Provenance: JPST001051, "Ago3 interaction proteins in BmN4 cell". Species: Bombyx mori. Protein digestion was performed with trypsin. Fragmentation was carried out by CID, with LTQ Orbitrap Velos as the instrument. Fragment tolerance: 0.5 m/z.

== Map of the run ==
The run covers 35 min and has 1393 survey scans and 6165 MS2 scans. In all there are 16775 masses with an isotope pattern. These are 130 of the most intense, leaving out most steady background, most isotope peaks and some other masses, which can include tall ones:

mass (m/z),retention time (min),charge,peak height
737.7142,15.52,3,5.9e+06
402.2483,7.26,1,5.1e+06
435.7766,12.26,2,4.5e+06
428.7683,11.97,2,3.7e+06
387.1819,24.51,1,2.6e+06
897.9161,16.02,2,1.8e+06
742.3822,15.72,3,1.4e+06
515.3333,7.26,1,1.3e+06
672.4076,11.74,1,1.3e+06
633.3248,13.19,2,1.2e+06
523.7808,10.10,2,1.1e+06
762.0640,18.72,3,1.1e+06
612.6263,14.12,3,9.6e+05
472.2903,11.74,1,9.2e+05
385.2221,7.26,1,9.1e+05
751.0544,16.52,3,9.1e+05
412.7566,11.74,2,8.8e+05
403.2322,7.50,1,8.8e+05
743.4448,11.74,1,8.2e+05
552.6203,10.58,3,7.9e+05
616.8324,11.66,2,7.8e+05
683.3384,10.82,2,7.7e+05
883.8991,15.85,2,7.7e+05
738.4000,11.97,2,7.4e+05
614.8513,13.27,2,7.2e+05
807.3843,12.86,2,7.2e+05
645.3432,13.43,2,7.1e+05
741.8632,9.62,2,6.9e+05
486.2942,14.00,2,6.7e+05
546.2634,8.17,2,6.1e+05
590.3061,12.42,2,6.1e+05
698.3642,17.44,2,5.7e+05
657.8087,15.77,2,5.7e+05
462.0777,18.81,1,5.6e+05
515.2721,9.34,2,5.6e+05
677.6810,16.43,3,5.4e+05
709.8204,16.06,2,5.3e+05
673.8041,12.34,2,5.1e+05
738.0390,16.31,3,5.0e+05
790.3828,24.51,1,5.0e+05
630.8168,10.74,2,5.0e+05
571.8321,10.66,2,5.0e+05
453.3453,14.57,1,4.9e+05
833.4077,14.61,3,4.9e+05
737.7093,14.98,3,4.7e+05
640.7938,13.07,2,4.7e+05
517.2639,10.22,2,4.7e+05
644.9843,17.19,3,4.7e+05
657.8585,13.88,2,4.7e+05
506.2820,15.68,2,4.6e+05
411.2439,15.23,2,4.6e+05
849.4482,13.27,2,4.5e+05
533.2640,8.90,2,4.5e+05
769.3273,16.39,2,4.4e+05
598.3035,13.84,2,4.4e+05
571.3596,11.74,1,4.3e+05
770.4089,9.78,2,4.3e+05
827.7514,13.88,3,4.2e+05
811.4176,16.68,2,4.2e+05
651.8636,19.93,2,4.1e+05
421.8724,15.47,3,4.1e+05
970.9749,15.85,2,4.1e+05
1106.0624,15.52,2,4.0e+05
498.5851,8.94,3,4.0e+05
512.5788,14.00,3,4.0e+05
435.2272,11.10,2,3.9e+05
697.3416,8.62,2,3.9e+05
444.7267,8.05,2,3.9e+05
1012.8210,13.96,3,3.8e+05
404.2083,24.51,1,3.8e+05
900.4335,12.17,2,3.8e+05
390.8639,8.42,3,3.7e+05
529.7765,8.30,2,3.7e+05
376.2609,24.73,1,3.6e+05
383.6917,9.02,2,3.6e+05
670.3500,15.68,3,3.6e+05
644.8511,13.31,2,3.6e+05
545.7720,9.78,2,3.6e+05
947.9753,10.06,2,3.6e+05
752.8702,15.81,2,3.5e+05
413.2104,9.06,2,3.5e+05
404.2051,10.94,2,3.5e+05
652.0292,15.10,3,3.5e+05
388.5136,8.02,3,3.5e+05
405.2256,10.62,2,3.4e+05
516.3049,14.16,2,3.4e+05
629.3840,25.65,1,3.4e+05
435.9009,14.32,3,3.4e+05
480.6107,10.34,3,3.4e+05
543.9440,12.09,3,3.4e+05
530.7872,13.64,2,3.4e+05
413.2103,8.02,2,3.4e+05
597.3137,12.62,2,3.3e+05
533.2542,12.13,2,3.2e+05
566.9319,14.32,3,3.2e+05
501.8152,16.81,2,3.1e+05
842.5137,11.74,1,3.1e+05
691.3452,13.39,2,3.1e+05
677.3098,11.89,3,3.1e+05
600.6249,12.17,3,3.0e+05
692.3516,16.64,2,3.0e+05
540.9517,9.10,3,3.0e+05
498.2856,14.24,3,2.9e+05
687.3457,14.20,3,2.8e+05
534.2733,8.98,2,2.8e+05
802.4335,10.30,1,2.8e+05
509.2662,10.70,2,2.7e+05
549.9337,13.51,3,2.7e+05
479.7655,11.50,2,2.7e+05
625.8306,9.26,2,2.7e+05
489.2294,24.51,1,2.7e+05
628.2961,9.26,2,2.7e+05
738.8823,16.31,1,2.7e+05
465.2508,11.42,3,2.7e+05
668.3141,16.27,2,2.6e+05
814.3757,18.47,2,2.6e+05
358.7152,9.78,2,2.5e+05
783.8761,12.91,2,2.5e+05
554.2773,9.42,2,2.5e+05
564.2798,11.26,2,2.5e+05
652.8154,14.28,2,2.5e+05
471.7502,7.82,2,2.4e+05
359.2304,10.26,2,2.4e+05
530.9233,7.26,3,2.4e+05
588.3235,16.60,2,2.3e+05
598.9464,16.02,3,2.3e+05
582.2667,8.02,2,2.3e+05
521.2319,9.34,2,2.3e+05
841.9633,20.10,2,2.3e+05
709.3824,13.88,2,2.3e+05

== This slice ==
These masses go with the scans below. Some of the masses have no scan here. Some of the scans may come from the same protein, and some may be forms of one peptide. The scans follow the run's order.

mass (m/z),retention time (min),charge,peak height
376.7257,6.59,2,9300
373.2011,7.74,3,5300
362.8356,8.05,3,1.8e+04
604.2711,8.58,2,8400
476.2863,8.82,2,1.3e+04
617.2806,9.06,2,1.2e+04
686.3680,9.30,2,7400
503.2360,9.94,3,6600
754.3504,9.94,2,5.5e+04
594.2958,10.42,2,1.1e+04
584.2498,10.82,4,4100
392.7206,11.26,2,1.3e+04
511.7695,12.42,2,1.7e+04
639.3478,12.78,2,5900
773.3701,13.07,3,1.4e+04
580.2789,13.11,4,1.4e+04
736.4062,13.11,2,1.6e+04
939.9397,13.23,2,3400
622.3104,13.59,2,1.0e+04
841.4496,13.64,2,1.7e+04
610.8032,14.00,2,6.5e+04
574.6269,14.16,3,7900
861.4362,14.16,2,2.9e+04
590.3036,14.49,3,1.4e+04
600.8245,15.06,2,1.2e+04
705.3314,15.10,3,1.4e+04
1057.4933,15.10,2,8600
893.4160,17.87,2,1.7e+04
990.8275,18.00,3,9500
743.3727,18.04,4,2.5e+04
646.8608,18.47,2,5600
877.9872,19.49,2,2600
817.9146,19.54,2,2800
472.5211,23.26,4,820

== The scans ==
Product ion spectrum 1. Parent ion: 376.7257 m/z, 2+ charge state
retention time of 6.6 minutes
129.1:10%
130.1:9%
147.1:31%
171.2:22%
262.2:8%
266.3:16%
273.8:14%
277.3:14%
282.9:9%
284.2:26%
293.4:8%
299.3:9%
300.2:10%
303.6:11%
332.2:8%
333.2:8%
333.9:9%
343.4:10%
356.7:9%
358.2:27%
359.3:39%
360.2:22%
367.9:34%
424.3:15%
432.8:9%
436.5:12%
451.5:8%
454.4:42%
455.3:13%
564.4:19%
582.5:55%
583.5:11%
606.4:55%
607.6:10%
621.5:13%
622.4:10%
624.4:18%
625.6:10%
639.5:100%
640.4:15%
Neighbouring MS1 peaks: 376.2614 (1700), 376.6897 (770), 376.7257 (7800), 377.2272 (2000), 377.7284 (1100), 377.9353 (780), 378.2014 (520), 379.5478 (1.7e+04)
Explained peaks:
- 147.1: y1 +K
- 284.2: y2 +H
- 454.4: y4 +GI
- 582.5: y5 +Q
- 639.5: y6 +G
- 171.2: b2 +IG
- 299.3: b3 +Q
- 606.4: b6 +GIH
- 129.1: y1-H2O
- 266.3: y2-H2O
- 367.9: precursor-H2O^2
- 455.3: y4+i
- 583.5: y5+i
- 640.4: y6+i
ID: IGQGIHK (very likely, 95%)

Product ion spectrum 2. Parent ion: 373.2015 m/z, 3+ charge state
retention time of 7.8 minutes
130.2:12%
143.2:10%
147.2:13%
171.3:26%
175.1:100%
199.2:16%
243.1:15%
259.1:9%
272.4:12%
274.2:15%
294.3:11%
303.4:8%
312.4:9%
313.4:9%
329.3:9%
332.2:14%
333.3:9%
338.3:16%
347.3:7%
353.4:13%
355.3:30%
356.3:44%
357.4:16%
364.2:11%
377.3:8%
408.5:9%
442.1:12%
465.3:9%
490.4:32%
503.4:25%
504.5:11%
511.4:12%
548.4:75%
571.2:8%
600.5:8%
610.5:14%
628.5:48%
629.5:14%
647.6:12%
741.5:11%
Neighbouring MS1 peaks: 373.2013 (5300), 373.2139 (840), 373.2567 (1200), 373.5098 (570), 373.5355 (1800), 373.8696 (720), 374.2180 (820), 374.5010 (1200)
Explained peaks:
- 377.3: y3 +SDR
- 490.4: y4 +I
- 408.5: y7^2 +PEV
- 303.4: b3 +SSK
- 628.5: b6 +PEV
- 741.5: b7 +I
- 511.4: b5-H2O
- 147.2: a2
- 600.5: a6
- 175.1: y1 or b2
- 629.5: b6+i
ID: SSKPEVISDR (toss-up, 50%)

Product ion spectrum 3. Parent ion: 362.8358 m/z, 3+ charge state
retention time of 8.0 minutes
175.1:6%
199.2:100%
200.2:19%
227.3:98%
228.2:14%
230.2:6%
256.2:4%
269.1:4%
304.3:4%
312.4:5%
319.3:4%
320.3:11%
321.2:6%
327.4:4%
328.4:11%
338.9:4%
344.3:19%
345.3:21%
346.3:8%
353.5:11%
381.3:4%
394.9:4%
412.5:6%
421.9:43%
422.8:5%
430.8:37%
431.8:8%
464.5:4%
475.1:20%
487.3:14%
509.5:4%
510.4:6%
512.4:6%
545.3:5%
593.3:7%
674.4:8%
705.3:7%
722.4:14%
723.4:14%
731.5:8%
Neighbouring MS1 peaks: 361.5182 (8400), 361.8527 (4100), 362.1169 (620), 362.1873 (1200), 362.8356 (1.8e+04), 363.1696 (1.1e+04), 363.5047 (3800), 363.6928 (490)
Explained peaks:
- 175.1: y1 +R
- 545.3: y6
- 345.3: y8^2 +SG
ID: GGEPGSGGGGQAR (toss-up, 40%)

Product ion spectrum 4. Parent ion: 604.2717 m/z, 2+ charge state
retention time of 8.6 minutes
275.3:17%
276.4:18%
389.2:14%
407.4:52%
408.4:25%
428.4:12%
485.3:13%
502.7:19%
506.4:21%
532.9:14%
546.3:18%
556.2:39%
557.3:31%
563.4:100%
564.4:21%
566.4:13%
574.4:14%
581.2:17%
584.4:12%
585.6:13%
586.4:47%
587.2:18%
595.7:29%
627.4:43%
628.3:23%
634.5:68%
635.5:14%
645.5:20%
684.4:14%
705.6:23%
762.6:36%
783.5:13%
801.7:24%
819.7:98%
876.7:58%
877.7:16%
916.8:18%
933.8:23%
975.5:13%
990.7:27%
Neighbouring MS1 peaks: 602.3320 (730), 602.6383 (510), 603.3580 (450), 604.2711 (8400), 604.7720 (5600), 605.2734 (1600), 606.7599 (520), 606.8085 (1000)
Explained peaks:
- 276.4: y2 +TR
- 407.4: y3 +M
- 506.4: y4 +V
- 563.4: y5 +G
- 634.5: y6 +A
- 705.6: y7 +A
- 762.6: y8 +G
- 819.7: y9 +G
- 876.7: y10 +G
- 933.8: y11 +G
- 990.7: y12 +G
- 275.3: b3 +C[Carbamidomethyl]GG
- 389.2: b5 +GG
- 574.4: b8 +GGA
- 645.5: b9 +A
- 428.4: b6-H2O
- 485.3: b7-H2O
- 627.4: b9-H2O
- 684.4: b10-H2O
- 783.5: b11-H2O
- 801.7: b11 or y9-H2O
- 595.7: precursor-H2O^2
- 564.4: y5+i
- 635.5: y6+i
- 877.7: y10+i
ID: C[Carbamidomethyl]GGGGGGAAGVMTR (near certain, 99%)

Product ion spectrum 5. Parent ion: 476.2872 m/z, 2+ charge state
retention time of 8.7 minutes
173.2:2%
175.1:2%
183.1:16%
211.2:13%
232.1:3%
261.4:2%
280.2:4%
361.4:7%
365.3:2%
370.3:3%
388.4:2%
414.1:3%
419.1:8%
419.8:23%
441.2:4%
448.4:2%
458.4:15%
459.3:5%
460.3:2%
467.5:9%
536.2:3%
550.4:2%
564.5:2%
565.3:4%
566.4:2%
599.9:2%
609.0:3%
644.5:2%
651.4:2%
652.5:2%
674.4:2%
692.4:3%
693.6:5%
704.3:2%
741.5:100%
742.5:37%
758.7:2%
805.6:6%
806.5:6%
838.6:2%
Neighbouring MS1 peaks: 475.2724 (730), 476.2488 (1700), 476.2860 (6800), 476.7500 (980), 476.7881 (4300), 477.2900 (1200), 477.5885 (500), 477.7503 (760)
Explained peaks:
- 644.5: y5
- 741.5: y6 +P
- 838.6: y7 +P
- 419.8: y7^2
- 211.2: b2 +LP
- 692.4: b6
- 805.6: b7 +L
- 370.3: y3-H2O
- 674.4: b6-H2O
- 183.1: a2
- 280.2: a3
- 467.5: precursor-H2O^2
- 742.5: y6+i
ID: LPPQQQLK (near certain, 99%)

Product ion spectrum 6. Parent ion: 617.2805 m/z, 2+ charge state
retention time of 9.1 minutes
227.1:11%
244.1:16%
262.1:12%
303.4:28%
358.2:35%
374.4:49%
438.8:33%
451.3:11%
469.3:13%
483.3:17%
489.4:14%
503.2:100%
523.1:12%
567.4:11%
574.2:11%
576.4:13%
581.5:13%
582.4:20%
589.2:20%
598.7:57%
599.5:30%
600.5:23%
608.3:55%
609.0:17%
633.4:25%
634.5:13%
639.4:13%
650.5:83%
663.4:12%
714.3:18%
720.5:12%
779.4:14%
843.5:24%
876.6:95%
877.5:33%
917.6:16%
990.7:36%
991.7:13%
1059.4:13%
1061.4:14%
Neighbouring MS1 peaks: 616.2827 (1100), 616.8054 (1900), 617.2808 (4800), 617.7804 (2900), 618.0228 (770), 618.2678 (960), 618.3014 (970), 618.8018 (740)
Explained peaks:
- 303.4: y2 +QR
- 374.4: y3 +A
- 503.2: y4 +E
- 650.5: y5 +F
- 779.4: y6 +E
- 876.6: y7 +P
- 438.8: y7^2
- 990.7: y8 +N
- 244.1: b2 +QD
- 358.2: b3 +N
- 1059.4: b9
- 633.4: y5-NH3
- 227.1: b2-NH3
- 567.4: b5-NH3
- 714.3: b6-NH3
- 843.5: b7-NH3
- 608.3: precursor-H2O^2
- 634.5: y5-NH3+i
- 877.5: y7+i
- 991.7: y8+i
ID: QDNPEFEAQR (near certain, 99%)

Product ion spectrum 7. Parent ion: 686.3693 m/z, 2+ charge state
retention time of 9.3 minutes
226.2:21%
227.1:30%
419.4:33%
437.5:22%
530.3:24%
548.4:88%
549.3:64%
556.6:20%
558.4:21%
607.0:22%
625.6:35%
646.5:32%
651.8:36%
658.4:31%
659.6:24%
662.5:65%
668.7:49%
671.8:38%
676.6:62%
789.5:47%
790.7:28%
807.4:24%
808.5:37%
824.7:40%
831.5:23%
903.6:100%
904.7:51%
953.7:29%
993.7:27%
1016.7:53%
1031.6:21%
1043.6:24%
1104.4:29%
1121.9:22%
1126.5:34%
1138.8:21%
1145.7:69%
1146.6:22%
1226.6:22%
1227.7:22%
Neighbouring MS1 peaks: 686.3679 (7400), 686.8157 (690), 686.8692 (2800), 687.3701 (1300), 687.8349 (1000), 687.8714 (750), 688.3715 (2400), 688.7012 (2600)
Explained peaks:
- 419.4: y4
- 548.4: y5 +E
- 676.6: y6 +Q
- 789.5: y7 +L
- 903.6: y8 +N
- 1031.6: y9 +Q
- 1145.7: y10 +N
- 227.1: b2 +IL
- 824.7: b7
- 953.7: b8 +E
- 1138.8: b10 +GQ
- 530.3: y5-H2O
- 993.7: b9-NH3
- 790.7: y7+i
- 904.7: y8+i
- 1146.6: y10+i
ID: ILNQNLQEGQSK (near certain, 99%)

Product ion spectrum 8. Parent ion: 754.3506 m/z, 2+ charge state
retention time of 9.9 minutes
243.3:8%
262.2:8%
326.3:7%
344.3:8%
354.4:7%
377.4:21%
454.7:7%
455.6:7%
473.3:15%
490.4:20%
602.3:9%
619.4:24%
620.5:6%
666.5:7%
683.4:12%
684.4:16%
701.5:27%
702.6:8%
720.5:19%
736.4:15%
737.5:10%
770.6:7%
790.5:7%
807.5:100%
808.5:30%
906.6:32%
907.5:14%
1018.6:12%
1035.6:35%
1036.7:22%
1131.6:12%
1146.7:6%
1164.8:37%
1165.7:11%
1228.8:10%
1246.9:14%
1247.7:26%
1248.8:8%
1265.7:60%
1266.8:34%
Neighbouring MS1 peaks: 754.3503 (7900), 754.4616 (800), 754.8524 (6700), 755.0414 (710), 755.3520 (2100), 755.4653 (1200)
Explained peaks:
- 262.2: y2 +SR
- 377.4: y3 +D
- 490.4: y4 +I
- 619.4: y5 +E
- 720.5: y6 +T
- 807.5: y7 +S
- 906.6: y8 +V
- 1035.6: y9 +E
- 1164.8: y10 +E
- 1265.7: y11 +T
- 243.3: b2 +NQ
- 344.3: b3 +T
- 473.3: b4 +E
- 602.3: b5 +E
- 701.5: b6 +V
- 1018.6: b9 +STE
- 1131.6: b10 +I
- 790.5: y7-NH3
- 1146.7: y10-H2O
- 1247.7: y11-H2O
- 326.3: b3-H2O
- 683.4: b6-H2O
- 684.4: b6-NH3
- 770.6: b7-H2O
- 620.5: y5+i
- 808.5: y7+i
- 907.5: y8+i
- 1036.7: y9+i
- 1165.7: y10+i
- 1248.8: y11-H2O+i
- 1266.8: y11+i
ID: NQTEEVSTEIDSR (near certain, 99%)

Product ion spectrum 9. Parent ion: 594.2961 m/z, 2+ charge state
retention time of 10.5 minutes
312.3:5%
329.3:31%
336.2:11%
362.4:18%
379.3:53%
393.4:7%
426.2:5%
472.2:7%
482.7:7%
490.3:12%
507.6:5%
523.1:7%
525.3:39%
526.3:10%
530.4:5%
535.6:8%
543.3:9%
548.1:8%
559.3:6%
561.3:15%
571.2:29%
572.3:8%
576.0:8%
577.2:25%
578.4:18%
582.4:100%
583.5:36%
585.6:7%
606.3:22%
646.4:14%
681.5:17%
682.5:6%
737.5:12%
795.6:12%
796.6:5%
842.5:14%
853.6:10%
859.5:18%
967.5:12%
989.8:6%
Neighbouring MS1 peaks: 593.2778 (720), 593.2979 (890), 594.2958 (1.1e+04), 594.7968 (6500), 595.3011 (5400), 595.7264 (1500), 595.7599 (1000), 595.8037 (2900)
Explained peaks:
- 329.3: y3 +GPR
- 525.3: y5 +PV
- 582.4: y6 +G
- 681.5: y7 +V
- 795.6: y8 +N
- 967.5: y10 +DG
- 336.2: b3 +GYD
- 393.4: b4 +G
- 606.3: b6 +NV
- 859.5: b9 +GPV
- 312.3: y3-NH3
- 490.3: b5-NH3
- 646.4: b7-NH3
- 842.5: b9-NH3
- 526.3: y5+i
- 583.5: y6+i
- 682.5: y7+i
- 796.6: y8+i
ID: GYDGNVGPVGPR (near certain, 99%)

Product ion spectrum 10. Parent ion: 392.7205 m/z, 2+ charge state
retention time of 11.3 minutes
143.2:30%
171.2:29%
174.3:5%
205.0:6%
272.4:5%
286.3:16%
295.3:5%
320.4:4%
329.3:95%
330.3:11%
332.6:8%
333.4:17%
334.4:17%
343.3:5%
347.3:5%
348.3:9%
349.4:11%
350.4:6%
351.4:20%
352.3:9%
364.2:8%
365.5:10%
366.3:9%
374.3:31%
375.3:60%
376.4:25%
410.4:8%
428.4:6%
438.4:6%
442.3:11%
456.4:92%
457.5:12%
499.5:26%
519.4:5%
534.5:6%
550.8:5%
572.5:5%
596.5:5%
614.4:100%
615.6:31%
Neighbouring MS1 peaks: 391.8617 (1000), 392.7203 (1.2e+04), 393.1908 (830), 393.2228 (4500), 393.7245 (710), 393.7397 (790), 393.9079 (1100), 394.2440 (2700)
Explained peaks:
- 329.3: y3 +PGR
- 442.3: y4 +L
- 499.5: y5 +G
- 614.4: y6 +D
- 364.2: y7^2 +L
- 171.2: b2 +GL
- 286.3: b3 +D
- 343.3: b4 +G
- 456.4: b5 +L
- 596.5: y6-H2O
- 438.4: b5-H2O
- 143.2: a2
- 428.4: a5
- 457.5: b5+i
- 615.6: y6+i
ID: GLDGLPGR (toss-up, 50%) or GIDGLPGR (toss-up, 50%)

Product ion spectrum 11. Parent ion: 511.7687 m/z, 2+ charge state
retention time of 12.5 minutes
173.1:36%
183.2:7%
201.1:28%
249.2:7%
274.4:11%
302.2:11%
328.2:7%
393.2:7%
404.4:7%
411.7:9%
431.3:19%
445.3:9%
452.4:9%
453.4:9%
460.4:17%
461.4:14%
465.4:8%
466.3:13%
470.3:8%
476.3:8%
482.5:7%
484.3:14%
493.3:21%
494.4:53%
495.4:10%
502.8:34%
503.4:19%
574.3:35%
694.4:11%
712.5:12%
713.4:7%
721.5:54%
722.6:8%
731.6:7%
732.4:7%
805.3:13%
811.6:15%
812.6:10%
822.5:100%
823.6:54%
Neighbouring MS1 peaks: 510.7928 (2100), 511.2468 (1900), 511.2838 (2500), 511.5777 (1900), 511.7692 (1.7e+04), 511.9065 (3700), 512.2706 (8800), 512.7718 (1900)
Explained peaks:
- 274.4: y2 +VR
- 460.4: y4 +GE
- 574.3: y5 +N
- 721.5: y6 +F
- 822.5: y7 +T
- 411.7: y7^2
- 201.1: b2 +SL
- 302.2: b3 +T
- 183.2: b2-H2O
- 431.3: b4-H2O
- 732.4: b7-NH3
- 173.1: a2
- 502.8: precursor-H2O^2
- 722.6: y6+i
- 823.6: y7+i
ID: SLTFNGEVR (near certain, 99%)

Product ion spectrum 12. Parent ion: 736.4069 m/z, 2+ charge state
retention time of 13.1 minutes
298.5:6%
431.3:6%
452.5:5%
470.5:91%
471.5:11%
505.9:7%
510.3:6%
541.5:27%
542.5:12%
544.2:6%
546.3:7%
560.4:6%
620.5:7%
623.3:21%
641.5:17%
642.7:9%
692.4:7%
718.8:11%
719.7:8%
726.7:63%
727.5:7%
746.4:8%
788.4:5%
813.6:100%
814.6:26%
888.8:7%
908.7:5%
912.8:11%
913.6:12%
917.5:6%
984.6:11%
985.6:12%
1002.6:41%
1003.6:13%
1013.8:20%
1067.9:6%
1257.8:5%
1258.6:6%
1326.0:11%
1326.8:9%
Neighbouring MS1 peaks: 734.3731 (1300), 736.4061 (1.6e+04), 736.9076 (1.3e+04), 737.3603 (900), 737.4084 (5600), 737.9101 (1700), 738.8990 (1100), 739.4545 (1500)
Explained peaks:
- 470.5: y4
- 541.5: y5 +A
- 726.7: y7 +GQ
- 813.6: y8 +S
- 912.8: y9 +V
- 1013.8: y10 +T
- 1257.8: y12 +DE
- 560.4: b5
- 746.4: b7 +VS
- 1002.6: b10 +GQA
- 1326.0: b13 +PIL
- 452.5: y4-H2O
- 620.5: y12-H2O^2
- 641.5: b6-H2O
- 913.6: b9-H2O
- 984.6: b10-H2O
- 985.6: b10-NH3
- 431.3: a4
- 471.5: y4+i
- 642.7: b6-H2O+i
- 814.6: y8+i
- 1003.6: b10+i
- 1326.8: b13+i
ID: TIDETVSGQAPILK (near certain, 99%)

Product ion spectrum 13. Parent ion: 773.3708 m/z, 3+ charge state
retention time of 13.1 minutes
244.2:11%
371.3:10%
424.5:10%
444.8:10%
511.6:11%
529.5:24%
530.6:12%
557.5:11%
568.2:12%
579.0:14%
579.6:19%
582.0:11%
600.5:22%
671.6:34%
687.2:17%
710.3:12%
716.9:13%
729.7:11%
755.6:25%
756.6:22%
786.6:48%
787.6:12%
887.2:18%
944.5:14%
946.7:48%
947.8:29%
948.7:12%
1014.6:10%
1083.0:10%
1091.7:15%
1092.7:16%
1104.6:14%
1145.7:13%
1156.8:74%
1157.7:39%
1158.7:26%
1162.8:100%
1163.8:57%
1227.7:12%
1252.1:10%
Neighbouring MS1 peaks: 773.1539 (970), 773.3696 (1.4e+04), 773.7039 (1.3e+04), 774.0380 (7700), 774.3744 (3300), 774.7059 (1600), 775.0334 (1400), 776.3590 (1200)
Explained peaks:
- 244.2: y2 +PK
- 529.5: y5 +SPT
- 600.5: y6 +A
- 671.6: y7 +A
- 786.6: y8 +D
- 946.7: y9 +C[Carbamidomethyl]
- 1156.8: y11 +PL
- 579.0: y11^2
- 1227.7: y12 +A
- 944.5: b9
- 1091.7: b10 +F
- 1162.8: b11 +A
- 582.0: b11^2
- 687.2: b13^2 +PL
- 424.5: y4-H2O
- 1145.7: b11-NH3
- 787.6: y8+i
- 947.8: y9+i
- 1157.7: y11+i
- 1163.8: b11+i
ID: SPLHEHAN[Deamidated]GFAPLC[Carbamidomethyl]DAASPTPK (very likely, 85%)

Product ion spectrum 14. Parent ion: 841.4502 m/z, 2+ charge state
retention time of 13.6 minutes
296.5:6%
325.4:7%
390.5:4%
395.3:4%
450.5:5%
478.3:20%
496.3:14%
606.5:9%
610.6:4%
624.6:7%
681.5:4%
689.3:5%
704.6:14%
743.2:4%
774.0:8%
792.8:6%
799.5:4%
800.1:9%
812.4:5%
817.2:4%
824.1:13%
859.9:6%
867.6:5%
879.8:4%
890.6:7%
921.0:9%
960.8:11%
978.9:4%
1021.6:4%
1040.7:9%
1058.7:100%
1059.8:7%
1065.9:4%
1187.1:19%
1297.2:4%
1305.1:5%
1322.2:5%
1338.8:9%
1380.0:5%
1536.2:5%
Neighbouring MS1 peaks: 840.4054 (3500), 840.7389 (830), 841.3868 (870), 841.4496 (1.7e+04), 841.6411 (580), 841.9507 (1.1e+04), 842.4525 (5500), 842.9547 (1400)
Explained peaks: none made
ID: unidentified

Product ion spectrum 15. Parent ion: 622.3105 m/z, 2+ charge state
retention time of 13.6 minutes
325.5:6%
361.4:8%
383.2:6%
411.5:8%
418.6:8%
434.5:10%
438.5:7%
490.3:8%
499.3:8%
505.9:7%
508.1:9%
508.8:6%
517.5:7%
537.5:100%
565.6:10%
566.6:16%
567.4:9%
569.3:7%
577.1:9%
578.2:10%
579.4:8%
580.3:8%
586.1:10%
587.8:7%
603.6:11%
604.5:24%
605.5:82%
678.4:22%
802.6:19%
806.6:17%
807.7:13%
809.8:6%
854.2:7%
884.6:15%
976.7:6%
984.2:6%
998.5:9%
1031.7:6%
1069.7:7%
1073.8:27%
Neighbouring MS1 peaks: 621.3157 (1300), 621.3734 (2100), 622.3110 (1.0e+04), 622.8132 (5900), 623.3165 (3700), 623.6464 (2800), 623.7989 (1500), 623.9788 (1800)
Explained peaks:
- 361.4: y3 +GER
- 490.3: y4 +E
- 678.4: y6 +GM
- 806.6: y7 +Q
- 976.7: y9 +GI
- 1073.8: y10 +P
- 537.5: y10^2
- 325.5: b4
- 438.5: b5 +I
- 566.6: b6 +Q
- 1069.7: b11
- 604.5: y5-NH3
- 605.5: b7-H2O
ID: GLPGIQGMEGER (near certain, 99%)

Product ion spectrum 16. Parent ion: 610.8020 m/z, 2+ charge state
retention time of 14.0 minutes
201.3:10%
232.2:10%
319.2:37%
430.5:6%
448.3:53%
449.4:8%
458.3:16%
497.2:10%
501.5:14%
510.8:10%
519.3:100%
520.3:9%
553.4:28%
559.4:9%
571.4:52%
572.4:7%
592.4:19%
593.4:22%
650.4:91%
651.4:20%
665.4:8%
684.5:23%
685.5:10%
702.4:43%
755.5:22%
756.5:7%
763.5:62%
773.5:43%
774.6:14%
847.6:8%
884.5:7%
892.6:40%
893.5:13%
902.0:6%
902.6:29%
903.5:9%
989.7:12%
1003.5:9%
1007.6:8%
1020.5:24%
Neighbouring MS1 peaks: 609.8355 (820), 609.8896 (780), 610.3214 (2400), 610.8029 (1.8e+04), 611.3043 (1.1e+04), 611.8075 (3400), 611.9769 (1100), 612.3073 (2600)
Explained peaks:
- 232.2: y2 +GR
- 319.2: y3 +S
- 448.3: y4 +E
- 519.3: y5 +A
- 650.4: y6 +M
- 763.5: y7 +L
- 892.6: y8 +E
- 1020.5: y9 +Q
- 510.8: y9^2
- 201.3: b2 +SI
- 458.3: b4 +QE
- 571.4: b5 +L
- 702.4: b6 +M
- 773.5: b7 +A
- 902.6: b8 +E
- 989.7: b9 +S
- 1003.5: y9-NH3
- 553.4: b5-H2O
- 755.5: b7-H2O
- 884.5: b8-H2O
- 449.4: y4+i
- 520.3: y5+i
- 572.4: b5+i
- 651.4: y6+i
- 774.6: b7+i
- 893.5: y8+i
- 903.5: b8+i
ID: SIQELMAESGR (near certain, 99%)

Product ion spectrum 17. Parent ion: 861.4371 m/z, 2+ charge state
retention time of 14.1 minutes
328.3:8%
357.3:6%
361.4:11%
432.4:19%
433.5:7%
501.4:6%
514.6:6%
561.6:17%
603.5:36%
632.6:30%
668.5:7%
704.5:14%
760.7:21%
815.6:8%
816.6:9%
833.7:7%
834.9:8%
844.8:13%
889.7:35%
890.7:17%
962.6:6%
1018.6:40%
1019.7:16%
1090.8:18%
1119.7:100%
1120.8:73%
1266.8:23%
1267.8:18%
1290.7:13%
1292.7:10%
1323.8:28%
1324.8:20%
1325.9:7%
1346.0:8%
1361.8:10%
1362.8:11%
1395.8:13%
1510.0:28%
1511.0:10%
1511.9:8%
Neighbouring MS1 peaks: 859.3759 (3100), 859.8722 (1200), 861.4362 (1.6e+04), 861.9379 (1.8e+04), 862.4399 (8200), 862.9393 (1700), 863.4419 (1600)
Explained peaks:
- 361.4: y3 +TLK
- 432.4: y4 +A
- 561.6: y5 +E
- 632.6: y6 +A
- 760.7: y7 +Q
- 889.7: y8 +E
- 1018.6: y9 +E
- 1119.7: y10 +T
- 1266.8: y11 +F
- 1323.8: y12 +G
- 1510.0: y14 +DA
- 328.3: b3 +IVD
- 603.5: b6 +AGF
- 704.5: b7 +T
- 833.7: b8 +E
- 962.6: b9 +E
- 1090.8: b10 +Q
- 1290.7: b12 +AE
- 1361.8: b13 +A
- 815.6: b8-H2O
- 816.6: b8-NH3
- 433.5: y4+i
- 890.7: y8+i
- 1019.7: y9+i
- 1120.8: y10+i
- 1267.8: y11+i
- 1324.8: y12+i
- 1511.0: y14+i
ID: IVDAGFTEEQAEATLK (near certain, 99%)

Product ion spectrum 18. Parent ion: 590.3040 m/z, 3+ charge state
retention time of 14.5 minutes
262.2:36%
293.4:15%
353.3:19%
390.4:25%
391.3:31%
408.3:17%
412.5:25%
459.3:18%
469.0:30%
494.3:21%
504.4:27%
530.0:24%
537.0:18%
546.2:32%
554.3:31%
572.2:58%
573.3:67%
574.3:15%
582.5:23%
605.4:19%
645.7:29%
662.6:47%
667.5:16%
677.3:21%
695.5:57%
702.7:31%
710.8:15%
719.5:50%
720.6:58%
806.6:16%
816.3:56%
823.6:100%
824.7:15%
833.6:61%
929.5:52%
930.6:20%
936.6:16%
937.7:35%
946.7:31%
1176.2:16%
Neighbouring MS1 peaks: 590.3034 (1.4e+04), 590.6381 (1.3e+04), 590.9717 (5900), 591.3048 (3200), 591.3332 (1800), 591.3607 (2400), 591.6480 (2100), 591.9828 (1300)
Explained peaks:
- 262.2: y2 +DK
- 391.3: y3 +E
- 504.4: y4 +I
- 605.4: y5 +T
- 662.6: y6 +G
- 719.5: y7 +G
- 833.6: y8 +N
- 946.7: y9 +L
- 582.5: b5
- 695.5: b6 +I
- 823.6: b7 +Q
- 412.5: b7^2
- 936.6: b8 +L
- 469.0: b8^2
- 554.3: b10^2 +NG
- 408.3: y8-H2O^2
- 806.6: b7-NH3
- 667.5: a6
- 824.7: b7+i
ID: AHIMEIQLNGGTIEDK (near certain, 99%)

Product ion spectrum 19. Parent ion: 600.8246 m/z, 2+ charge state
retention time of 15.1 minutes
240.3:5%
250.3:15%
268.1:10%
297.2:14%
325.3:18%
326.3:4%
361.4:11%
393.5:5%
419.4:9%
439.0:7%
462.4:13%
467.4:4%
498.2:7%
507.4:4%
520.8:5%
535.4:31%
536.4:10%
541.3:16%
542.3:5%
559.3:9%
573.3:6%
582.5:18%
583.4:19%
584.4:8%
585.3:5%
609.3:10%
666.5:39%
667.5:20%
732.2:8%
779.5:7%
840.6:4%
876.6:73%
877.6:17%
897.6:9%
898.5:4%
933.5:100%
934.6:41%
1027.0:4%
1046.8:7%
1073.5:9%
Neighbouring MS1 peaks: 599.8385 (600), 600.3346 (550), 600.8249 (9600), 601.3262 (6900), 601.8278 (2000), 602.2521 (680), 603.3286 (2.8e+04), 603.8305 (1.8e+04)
Explained peaks:
- 361.4: y3 +GER
- 462.4: y4 +T
- 609.3: y5 +F
- 666.5: y6 +G
- 779.5: y7 +I
- 876.6: y8 +P
- 439.0: y8^2
- 933.5: y9 +G
- 467.4: y9^2
- 1046.8: y10 +I
- 268.1: b3 +GPI
- 325.3: b4 +G
- 535.4: b6 +PI
- 840.6: b9 +GFT
- 897.6: b10 +G
- 250.3: b3-H2O
- 240.3: a3
- 297.2: a4
- 507.4: a6
- 536.4: b6+i
- 667.5: y6+i
- 877.6: y8+i
- 898.5: b10+i
- 934.6: y9+i
ID: GPIGPIGFTGER (near certain, 99%)

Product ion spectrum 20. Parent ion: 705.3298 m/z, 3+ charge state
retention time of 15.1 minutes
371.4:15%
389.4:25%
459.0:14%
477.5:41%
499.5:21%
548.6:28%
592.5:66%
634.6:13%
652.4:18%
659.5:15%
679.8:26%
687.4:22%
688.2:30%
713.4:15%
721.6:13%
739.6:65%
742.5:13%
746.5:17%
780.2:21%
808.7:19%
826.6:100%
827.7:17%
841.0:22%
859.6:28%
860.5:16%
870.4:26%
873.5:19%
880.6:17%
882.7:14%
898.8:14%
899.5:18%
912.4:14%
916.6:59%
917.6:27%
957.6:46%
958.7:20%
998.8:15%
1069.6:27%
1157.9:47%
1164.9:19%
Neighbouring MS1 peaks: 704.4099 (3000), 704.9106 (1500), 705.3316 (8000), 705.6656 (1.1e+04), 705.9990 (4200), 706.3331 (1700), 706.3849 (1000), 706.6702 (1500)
Explained peaks:
- 477.5: y4
- 592.5: y5 +D
- 739.6: y6 +F
- 826.6: y7 +S
- 957.6: y8 +M
- 659.5: b7
- 746.5: b8 +S
- 859.6: b9 +L
- 916.6: b10 +G
- 459.0: b10^2
- 1157.9: b12 +LQ
- 688.2: b14^2 +MS
- 721.6: y6-H2O
- 899.5: b10-NH3
- 827.7: y7+i
- 860.5: b9+i
- 917.6: b10+i
- 958.7: y8+i
ID: QSAEGDASLGLQMSFDTTQK (very likely, 90%)

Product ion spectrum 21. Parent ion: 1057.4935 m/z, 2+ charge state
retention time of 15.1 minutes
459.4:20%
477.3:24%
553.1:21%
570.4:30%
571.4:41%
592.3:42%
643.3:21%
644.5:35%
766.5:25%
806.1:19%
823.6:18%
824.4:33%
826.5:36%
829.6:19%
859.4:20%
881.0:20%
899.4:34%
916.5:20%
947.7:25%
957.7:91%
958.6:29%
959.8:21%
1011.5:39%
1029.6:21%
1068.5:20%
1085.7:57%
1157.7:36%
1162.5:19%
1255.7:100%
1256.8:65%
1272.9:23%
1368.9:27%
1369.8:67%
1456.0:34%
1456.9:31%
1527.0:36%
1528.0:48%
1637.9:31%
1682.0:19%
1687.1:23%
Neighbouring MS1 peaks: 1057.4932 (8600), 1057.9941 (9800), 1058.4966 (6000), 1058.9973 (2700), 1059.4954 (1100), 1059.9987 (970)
Same neutral mass as scan 20, at another charge and at about the same time. Shared peaks include that scan's b9, b10, b12, y4, y5, y7 and y8.
Explained peaks:
- 477.3: y4
- 592.3: y5 +D
- 826.5: y7 +SF
- 957.7: y8 +M
- 1085.7: y9 +Q
- 1255.7: y11 +GL
- 1368.9: y12 +L
- 1456.0: y13 +S
- 1527.0: y14 +A
- 859.4: b9
- 916.5: b10 +G
- 1029.6: b11 +L
- 1157.7: b12 +Q
- 1637.9: b16
- 459.4: y4-H2O
- 1068.5: y9-NH3
- 1682.0: y16-NH3
- 570.4: b6-H2O
- 571.4: b6-NH3
- 958.6: y8+i
- 1256.8: y11+i
- 1456.9: y13+i
ID: QSAEGDASLGLQMSFDTTQK (near certain, 99%)

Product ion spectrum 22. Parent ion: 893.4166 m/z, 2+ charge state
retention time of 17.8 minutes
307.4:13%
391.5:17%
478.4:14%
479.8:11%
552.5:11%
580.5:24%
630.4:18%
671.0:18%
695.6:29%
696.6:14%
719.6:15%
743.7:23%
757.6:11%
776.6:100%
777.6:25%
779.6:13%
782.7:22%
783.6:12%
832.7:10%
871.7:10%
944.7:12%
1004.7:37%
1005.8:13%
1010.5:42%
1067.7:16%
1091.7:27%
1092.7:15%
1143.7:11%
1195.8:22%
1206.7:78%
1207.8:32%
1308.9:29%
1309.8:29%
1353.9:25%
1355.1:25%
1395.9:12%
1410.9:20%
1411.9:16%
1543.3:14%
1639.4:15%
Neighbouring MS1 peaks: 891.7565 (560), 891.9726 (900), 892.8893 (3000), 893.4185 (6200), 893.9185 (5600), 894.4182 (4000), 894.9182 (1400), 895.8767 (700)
Explained peaks:
- 391.5: y3 +EDK
- 478.4: y4 +S
- 719.6: y6 +QL
- 776.6: y7 +G
- 1004.7: y9 +DL
- 1091.7: y10 +S
- 1206.7: y11 +D
- 1353.9: y12 +F
- 1410.9: y13 +G
- 779.6: y14^2 +F
- 580.5: b5
- 695.6: b6 +D
- 782.7: b7 +S
- 1010.5: b9 +DL
- 1067.7: b10 +G
- 1195.8: b11 +Q
- 1308.9: b12 +L
- 1395.9: b13 +S
- 871.7: y8-H2O
- 552.5: a5
- 696.6: b6+i
- 777.6: y7+i
- 783.6: b7+i
- 1005.8: y9+i
- 1092.7: y10+i
- 1207.8: y11+i
- 1309.8: b12+i
- 1411.9: y13+i
ID: LDFGFDSDLGQLSEDK (near certain, 99%)

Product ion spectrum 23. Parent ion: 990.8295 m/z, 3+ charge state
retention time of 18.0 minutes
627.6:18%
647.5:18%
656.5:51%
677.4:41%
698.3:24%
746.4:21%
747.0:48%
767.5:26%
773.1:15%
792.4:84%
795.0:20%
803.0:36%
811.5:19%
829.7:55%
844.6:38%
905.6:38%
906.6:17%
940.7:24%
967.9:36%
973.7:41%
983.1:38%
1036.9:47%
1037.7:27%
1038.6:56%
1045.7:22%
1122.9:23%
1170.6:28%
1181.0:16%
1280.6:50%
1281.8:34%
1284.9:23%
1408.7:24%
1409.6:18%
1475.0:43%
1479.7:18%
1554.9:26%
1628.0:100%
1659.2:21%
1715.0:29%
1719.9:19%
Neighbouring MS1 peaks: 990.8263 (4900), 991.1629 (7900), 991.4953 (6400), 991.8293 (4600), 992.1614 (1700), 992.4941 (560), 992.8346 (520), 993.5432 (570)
Explained peaks:
- 677.4: y6
- 792.4: y7 +D
- 905.6: y8 +I
- 1280.6: y11 +DEM
- 1408.7: y12 +Q
- 1479.7: y13 +A
- 746.4: b13^2
- 967.9: b17^2
- 773.1: b14-H2O^2
- 906.6: y8+i
- 1281.8: y11+i
- 1409.6: y12+i
ID: EHLEKPIPVDSVFAQDEMIDC[Carbamidomethyl]IGVTK (very likely, 90%)

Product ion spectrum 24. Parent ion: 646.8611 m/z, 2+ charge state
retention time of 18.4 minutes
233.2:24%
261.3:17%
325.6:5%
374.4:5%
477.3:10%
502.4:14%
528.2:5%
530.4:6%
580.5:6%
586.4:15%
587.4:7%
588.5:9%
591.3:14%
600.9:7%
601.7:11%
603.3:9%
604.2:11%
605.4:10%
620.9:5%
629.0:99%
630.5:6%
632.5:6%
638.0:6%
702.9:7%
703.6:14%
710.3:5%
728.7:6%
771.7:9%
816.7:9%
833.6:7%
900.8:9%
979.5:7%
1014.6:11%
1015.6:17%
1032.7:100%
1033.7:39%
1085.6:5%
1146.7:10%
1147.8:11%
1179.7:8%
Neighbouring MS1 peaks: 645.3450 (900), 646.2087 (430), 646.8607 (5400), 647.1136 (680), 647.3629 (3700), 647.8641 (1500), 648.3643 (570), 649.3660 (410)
Explained peaks:
- 502.4: y4
- 816.7: y7 +NSL
- 1032.7: y9 +DT
- 1179.7: y10 +F
- 261.3: b2 +LF
- 477.3: b4 +DT
- 591.3: b5 +N
- 1146.7: b10
- 1014.6: y9-H2O
- 233.2: a2
- 1015.6: b9-H2O or y9-NH3
- 638.0: precursor-H2O^2
- 1033.7: y9+i
ID: LFDTNSLELLK (near certain, 99%)

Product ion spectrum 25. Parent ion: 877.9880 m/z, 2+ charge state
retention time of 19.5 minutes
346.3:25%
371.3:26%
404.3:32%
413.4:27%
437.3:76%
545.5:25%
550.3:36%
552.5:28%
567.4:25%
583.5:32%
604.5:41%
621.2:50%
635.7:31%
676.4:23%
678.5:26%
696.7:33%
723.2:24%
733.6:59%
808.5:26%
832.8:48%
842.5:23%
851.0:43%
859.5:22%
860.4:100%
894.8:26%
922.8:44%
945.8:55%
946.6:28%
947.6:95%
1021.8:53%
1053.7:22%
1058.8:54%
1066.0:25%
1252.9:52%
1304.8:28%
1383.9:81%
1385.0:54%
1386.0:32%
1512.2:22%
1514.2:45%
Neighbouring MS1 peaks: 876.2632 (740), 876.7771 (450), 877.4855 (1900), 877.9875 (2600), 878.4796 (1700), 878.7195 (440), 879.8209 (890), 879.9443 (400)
Explained peaks:
- 404.3: y3 +EQK
- 604.5: y5 +SL
- 733.6: y6 +E
- 832.8: y7 +V
- 945.8: y8 +L
- 1058.8: y9 +I
- 1383.9: y12 +PDI
- 1512.2: y13 +Q
- 371.3: b3 +IEQ
- 583.5: b5 +PD
- 696.7: b6 +I
- 922.8: b8 +IL
- 1021.8: b9 +V
- 678.5: b6-H2O
- 894.8: a8
- 946.6: y8+i
- 1385.0: y12+i
ID: IEQPDIILVESLEQK via the M+1 peak (near certain, 99%)

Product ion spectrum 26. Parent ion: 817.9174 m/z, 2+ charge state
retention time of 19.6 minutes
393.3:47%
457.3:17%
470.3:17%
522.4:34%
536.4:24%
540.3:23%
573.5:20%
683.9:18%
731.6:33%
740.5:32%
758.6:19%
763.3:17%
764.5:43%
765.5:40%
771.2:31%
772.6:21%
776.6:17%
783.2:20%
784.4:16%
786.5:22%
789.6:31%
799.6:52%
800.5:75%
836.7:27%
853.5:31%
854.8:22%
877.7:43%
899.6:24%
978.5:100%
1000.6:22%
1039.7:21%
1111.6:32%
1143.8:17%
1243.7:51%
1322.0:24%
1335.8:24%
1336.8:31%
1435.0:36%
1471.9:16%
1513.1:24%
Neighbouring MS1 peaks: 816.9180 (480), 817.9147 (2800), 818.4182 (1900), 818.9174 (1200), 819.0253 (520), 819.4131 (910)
Explained peaks:
- 393.3: y3 +DMK
- 522.4: y4 +E
- 764.5: y6 +EL
- 877.7: y7 +L
- 978.5: y8 +T
- 1335.8: y11 +DEL
- 1435.0: y12 +V
- 758.6: b7
- 1000.6: b9 +LE
- 740.5: b7-H2O
- 853.5: b8-H2O
ID: VTVDELTLELEDMK (near certain, 99%)

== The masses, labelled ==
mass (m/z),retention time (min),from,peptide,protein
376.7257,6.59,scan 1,IGQGIHK,RpL3
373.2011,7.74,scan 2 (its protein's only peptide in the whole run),SSKPEVISDR (only a guess),"Headcase protein (A0A8R2APZ7), if the peptide is right (rests on one peptide)"
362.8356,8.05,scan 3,GGEPGSGGGGQAR (only a guess),"Uncharacterized protein (A0A8R2M8U6), if the peptide is right"
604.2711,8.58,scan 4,C[Carbamidomethyl]GGGGGGAAGVMTR,BAT2 N-terminal domain-containing protein (A0A8R2R4Q4)
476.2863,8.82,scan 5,LPPQQQLK,BAT2 N-terminal domain-containing protein (A0A8R2R4Q4)
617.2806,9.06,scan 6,QDNPEFEAQR,Survival of motor neuron-related-splicing factor 30 (A0A8R2GAA9)
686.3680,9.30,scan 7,ILNQNLQEGQSK,Vacuolar protein sorting-associated protein 13 (A0A8R2LXK8)
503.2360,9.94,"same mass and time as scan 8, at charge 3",NQTEEVSTEIDSR,BAT2 N-terminal domain-containing protein (A0A8R2R4Q4)
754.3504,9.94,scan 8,NQTEEVSTEIDSR,BAT2 N-terminal domain-containing protein (A0A8R2R4Q4)
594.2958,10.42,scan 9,GYDGNVGPVGPR,Collagen IV NC1 domain-containing protein (A0A8R2M9X2)
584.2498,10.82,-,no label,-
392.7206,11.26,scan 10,GLDGLPGR (I or L uncertain),Collagen IV NC1 domain-containing protein (A0A8R2M9X2)
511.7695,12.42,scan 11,SLTFNGEVR,BAT2 N-terminal domain-containing protein (A0A8R2R4Q4)
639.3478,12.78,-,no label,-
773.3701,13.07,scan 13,SPLHEHAN[Deamidated]GFAPLC[Carbamidomethyl]DAASPTPK,BAT2 N-terminal domain-containing protein (A0A8R2R4Q4)
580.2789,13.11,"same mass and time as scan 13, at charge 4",SPLHEHAN[Deamidated]GFAPLC[Carbamidomethyl]DAASPTPK,BAT2 N-terminal domain-containing protein (A0A8R2R4Q4)
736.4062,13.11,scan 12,TIDETVSGQAPILK,Eukaryotic translation initiation factor 3 subunit I (Q1HPW4)
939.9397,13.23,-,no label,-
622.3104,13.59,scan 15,GLPGIQGMEGER,Collagen IV NC1 domain-containing protein (A0A8R2M9X2)
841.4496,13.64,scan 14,no label,-
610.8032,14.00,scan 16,SIQELMAESGR,BAT2 N-terminal domain-containing protein (A0A8R2R4Q4)
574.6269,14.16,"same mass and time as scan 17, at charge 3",IVDAGFTEEQAEATLK,Survival of motor neuron-related-splicing factor 30 (A0A8R2GAA9)
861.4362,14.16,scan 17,IVDAGFTEEQAEATLK,Survival of motor neuron-related-splicing factor 30 (A0A8R2GAA9)
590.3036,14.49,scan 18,AHIMEIQLNGGTIEDK,RpL3
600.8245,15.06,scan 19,GPIGPIGFTGER,Collagen IV NC1 domain-containing protein (A0A8R2M9X2)
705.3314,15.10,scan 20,QSAEGDASLGLQMSFDTTQK,BAT2 N-terminal domain-containing protein (A0A8R2R4Q4)
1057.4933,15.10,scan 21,QSAEGDASLGLQMSFDTTQK,BAT2 N-terminal domain-containing protein (A0A8R2R4Q4)
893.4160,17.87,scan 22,LDFGFDSDLGQLSEDK,BAT2 N-terminal domain-containing protein (A0A8R2R4Q4)
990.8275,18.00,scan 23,EHLEKPIPVDSVFAQDEMIDC[Carbamidomethyl]IGVTK,RpL3
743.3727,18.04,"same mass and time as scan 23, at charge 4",EHLEKPIPVDSVFAQDEMIDC[Carbamidomethyl]IGVTK,RpL3
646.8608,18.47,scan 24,LFDTNSLELLK,Eukaryotic translation initiation factor 3 subunit I (Q1HPW4)
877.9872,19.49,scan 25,IEQPDIILVESLEQK via the M+1 peak,Vacuolar protein sorting-associated protein 13 (A0A8R2LXK8)
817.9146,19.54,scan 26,VTVDELTLELEDMK,Vacuolar protein sorting-associated protein 13 (A0A8R2LXK8)
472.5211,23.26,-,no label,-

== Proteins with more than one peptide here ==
- Scans 1, 18 and 23: 3 peptides of Ribosomal protein L3 (RpL3, Q5UAT8). These scans cover residues 178-193, 199-224 and 287-293 of its 413 residues.
- Scans 4, 5, 8, 11, 13, 16, 20, 21 and 22: 8 peptides of BAT2 N-terminal domain-containing protein (A0A8R2R4Q4). These scans cover residues 1461-1482, 1487-1517, 1525-1540, 1868-1897 and 1944-1957 of its 2045 residues.
- Scans 6 and 17: 2 peptides of Survival of motor neuron-related-splicing factor 30 (A0A8R2GAA9). These scans cover residues 230-239 and 271-286 of its 692 residues.
- Scans 7, 25 and 26: 3 peptides of Vacuolar protein sorting-associated protein 13 (A0A8R2LXK8). These scans cover residues 1252-1265, 1332-1343 and 1589-1603 of its 3273 residues.
- Scans 9, 10, 15 and 19: 4 peptides of Collagen IV NC1 domain-containing protein (692625, A0A8R2M9X2). These scans cover residues 508-519, 632-643, 1113-1120 and 1551-1562 of its 1813 residues.
- Scans 12 and 24: 2 peptides of Eukaryotic translation initiation factor 3 subunit I (Q1HPW4). These scans cover residues 129-142 and 215-225 of its 329 residues.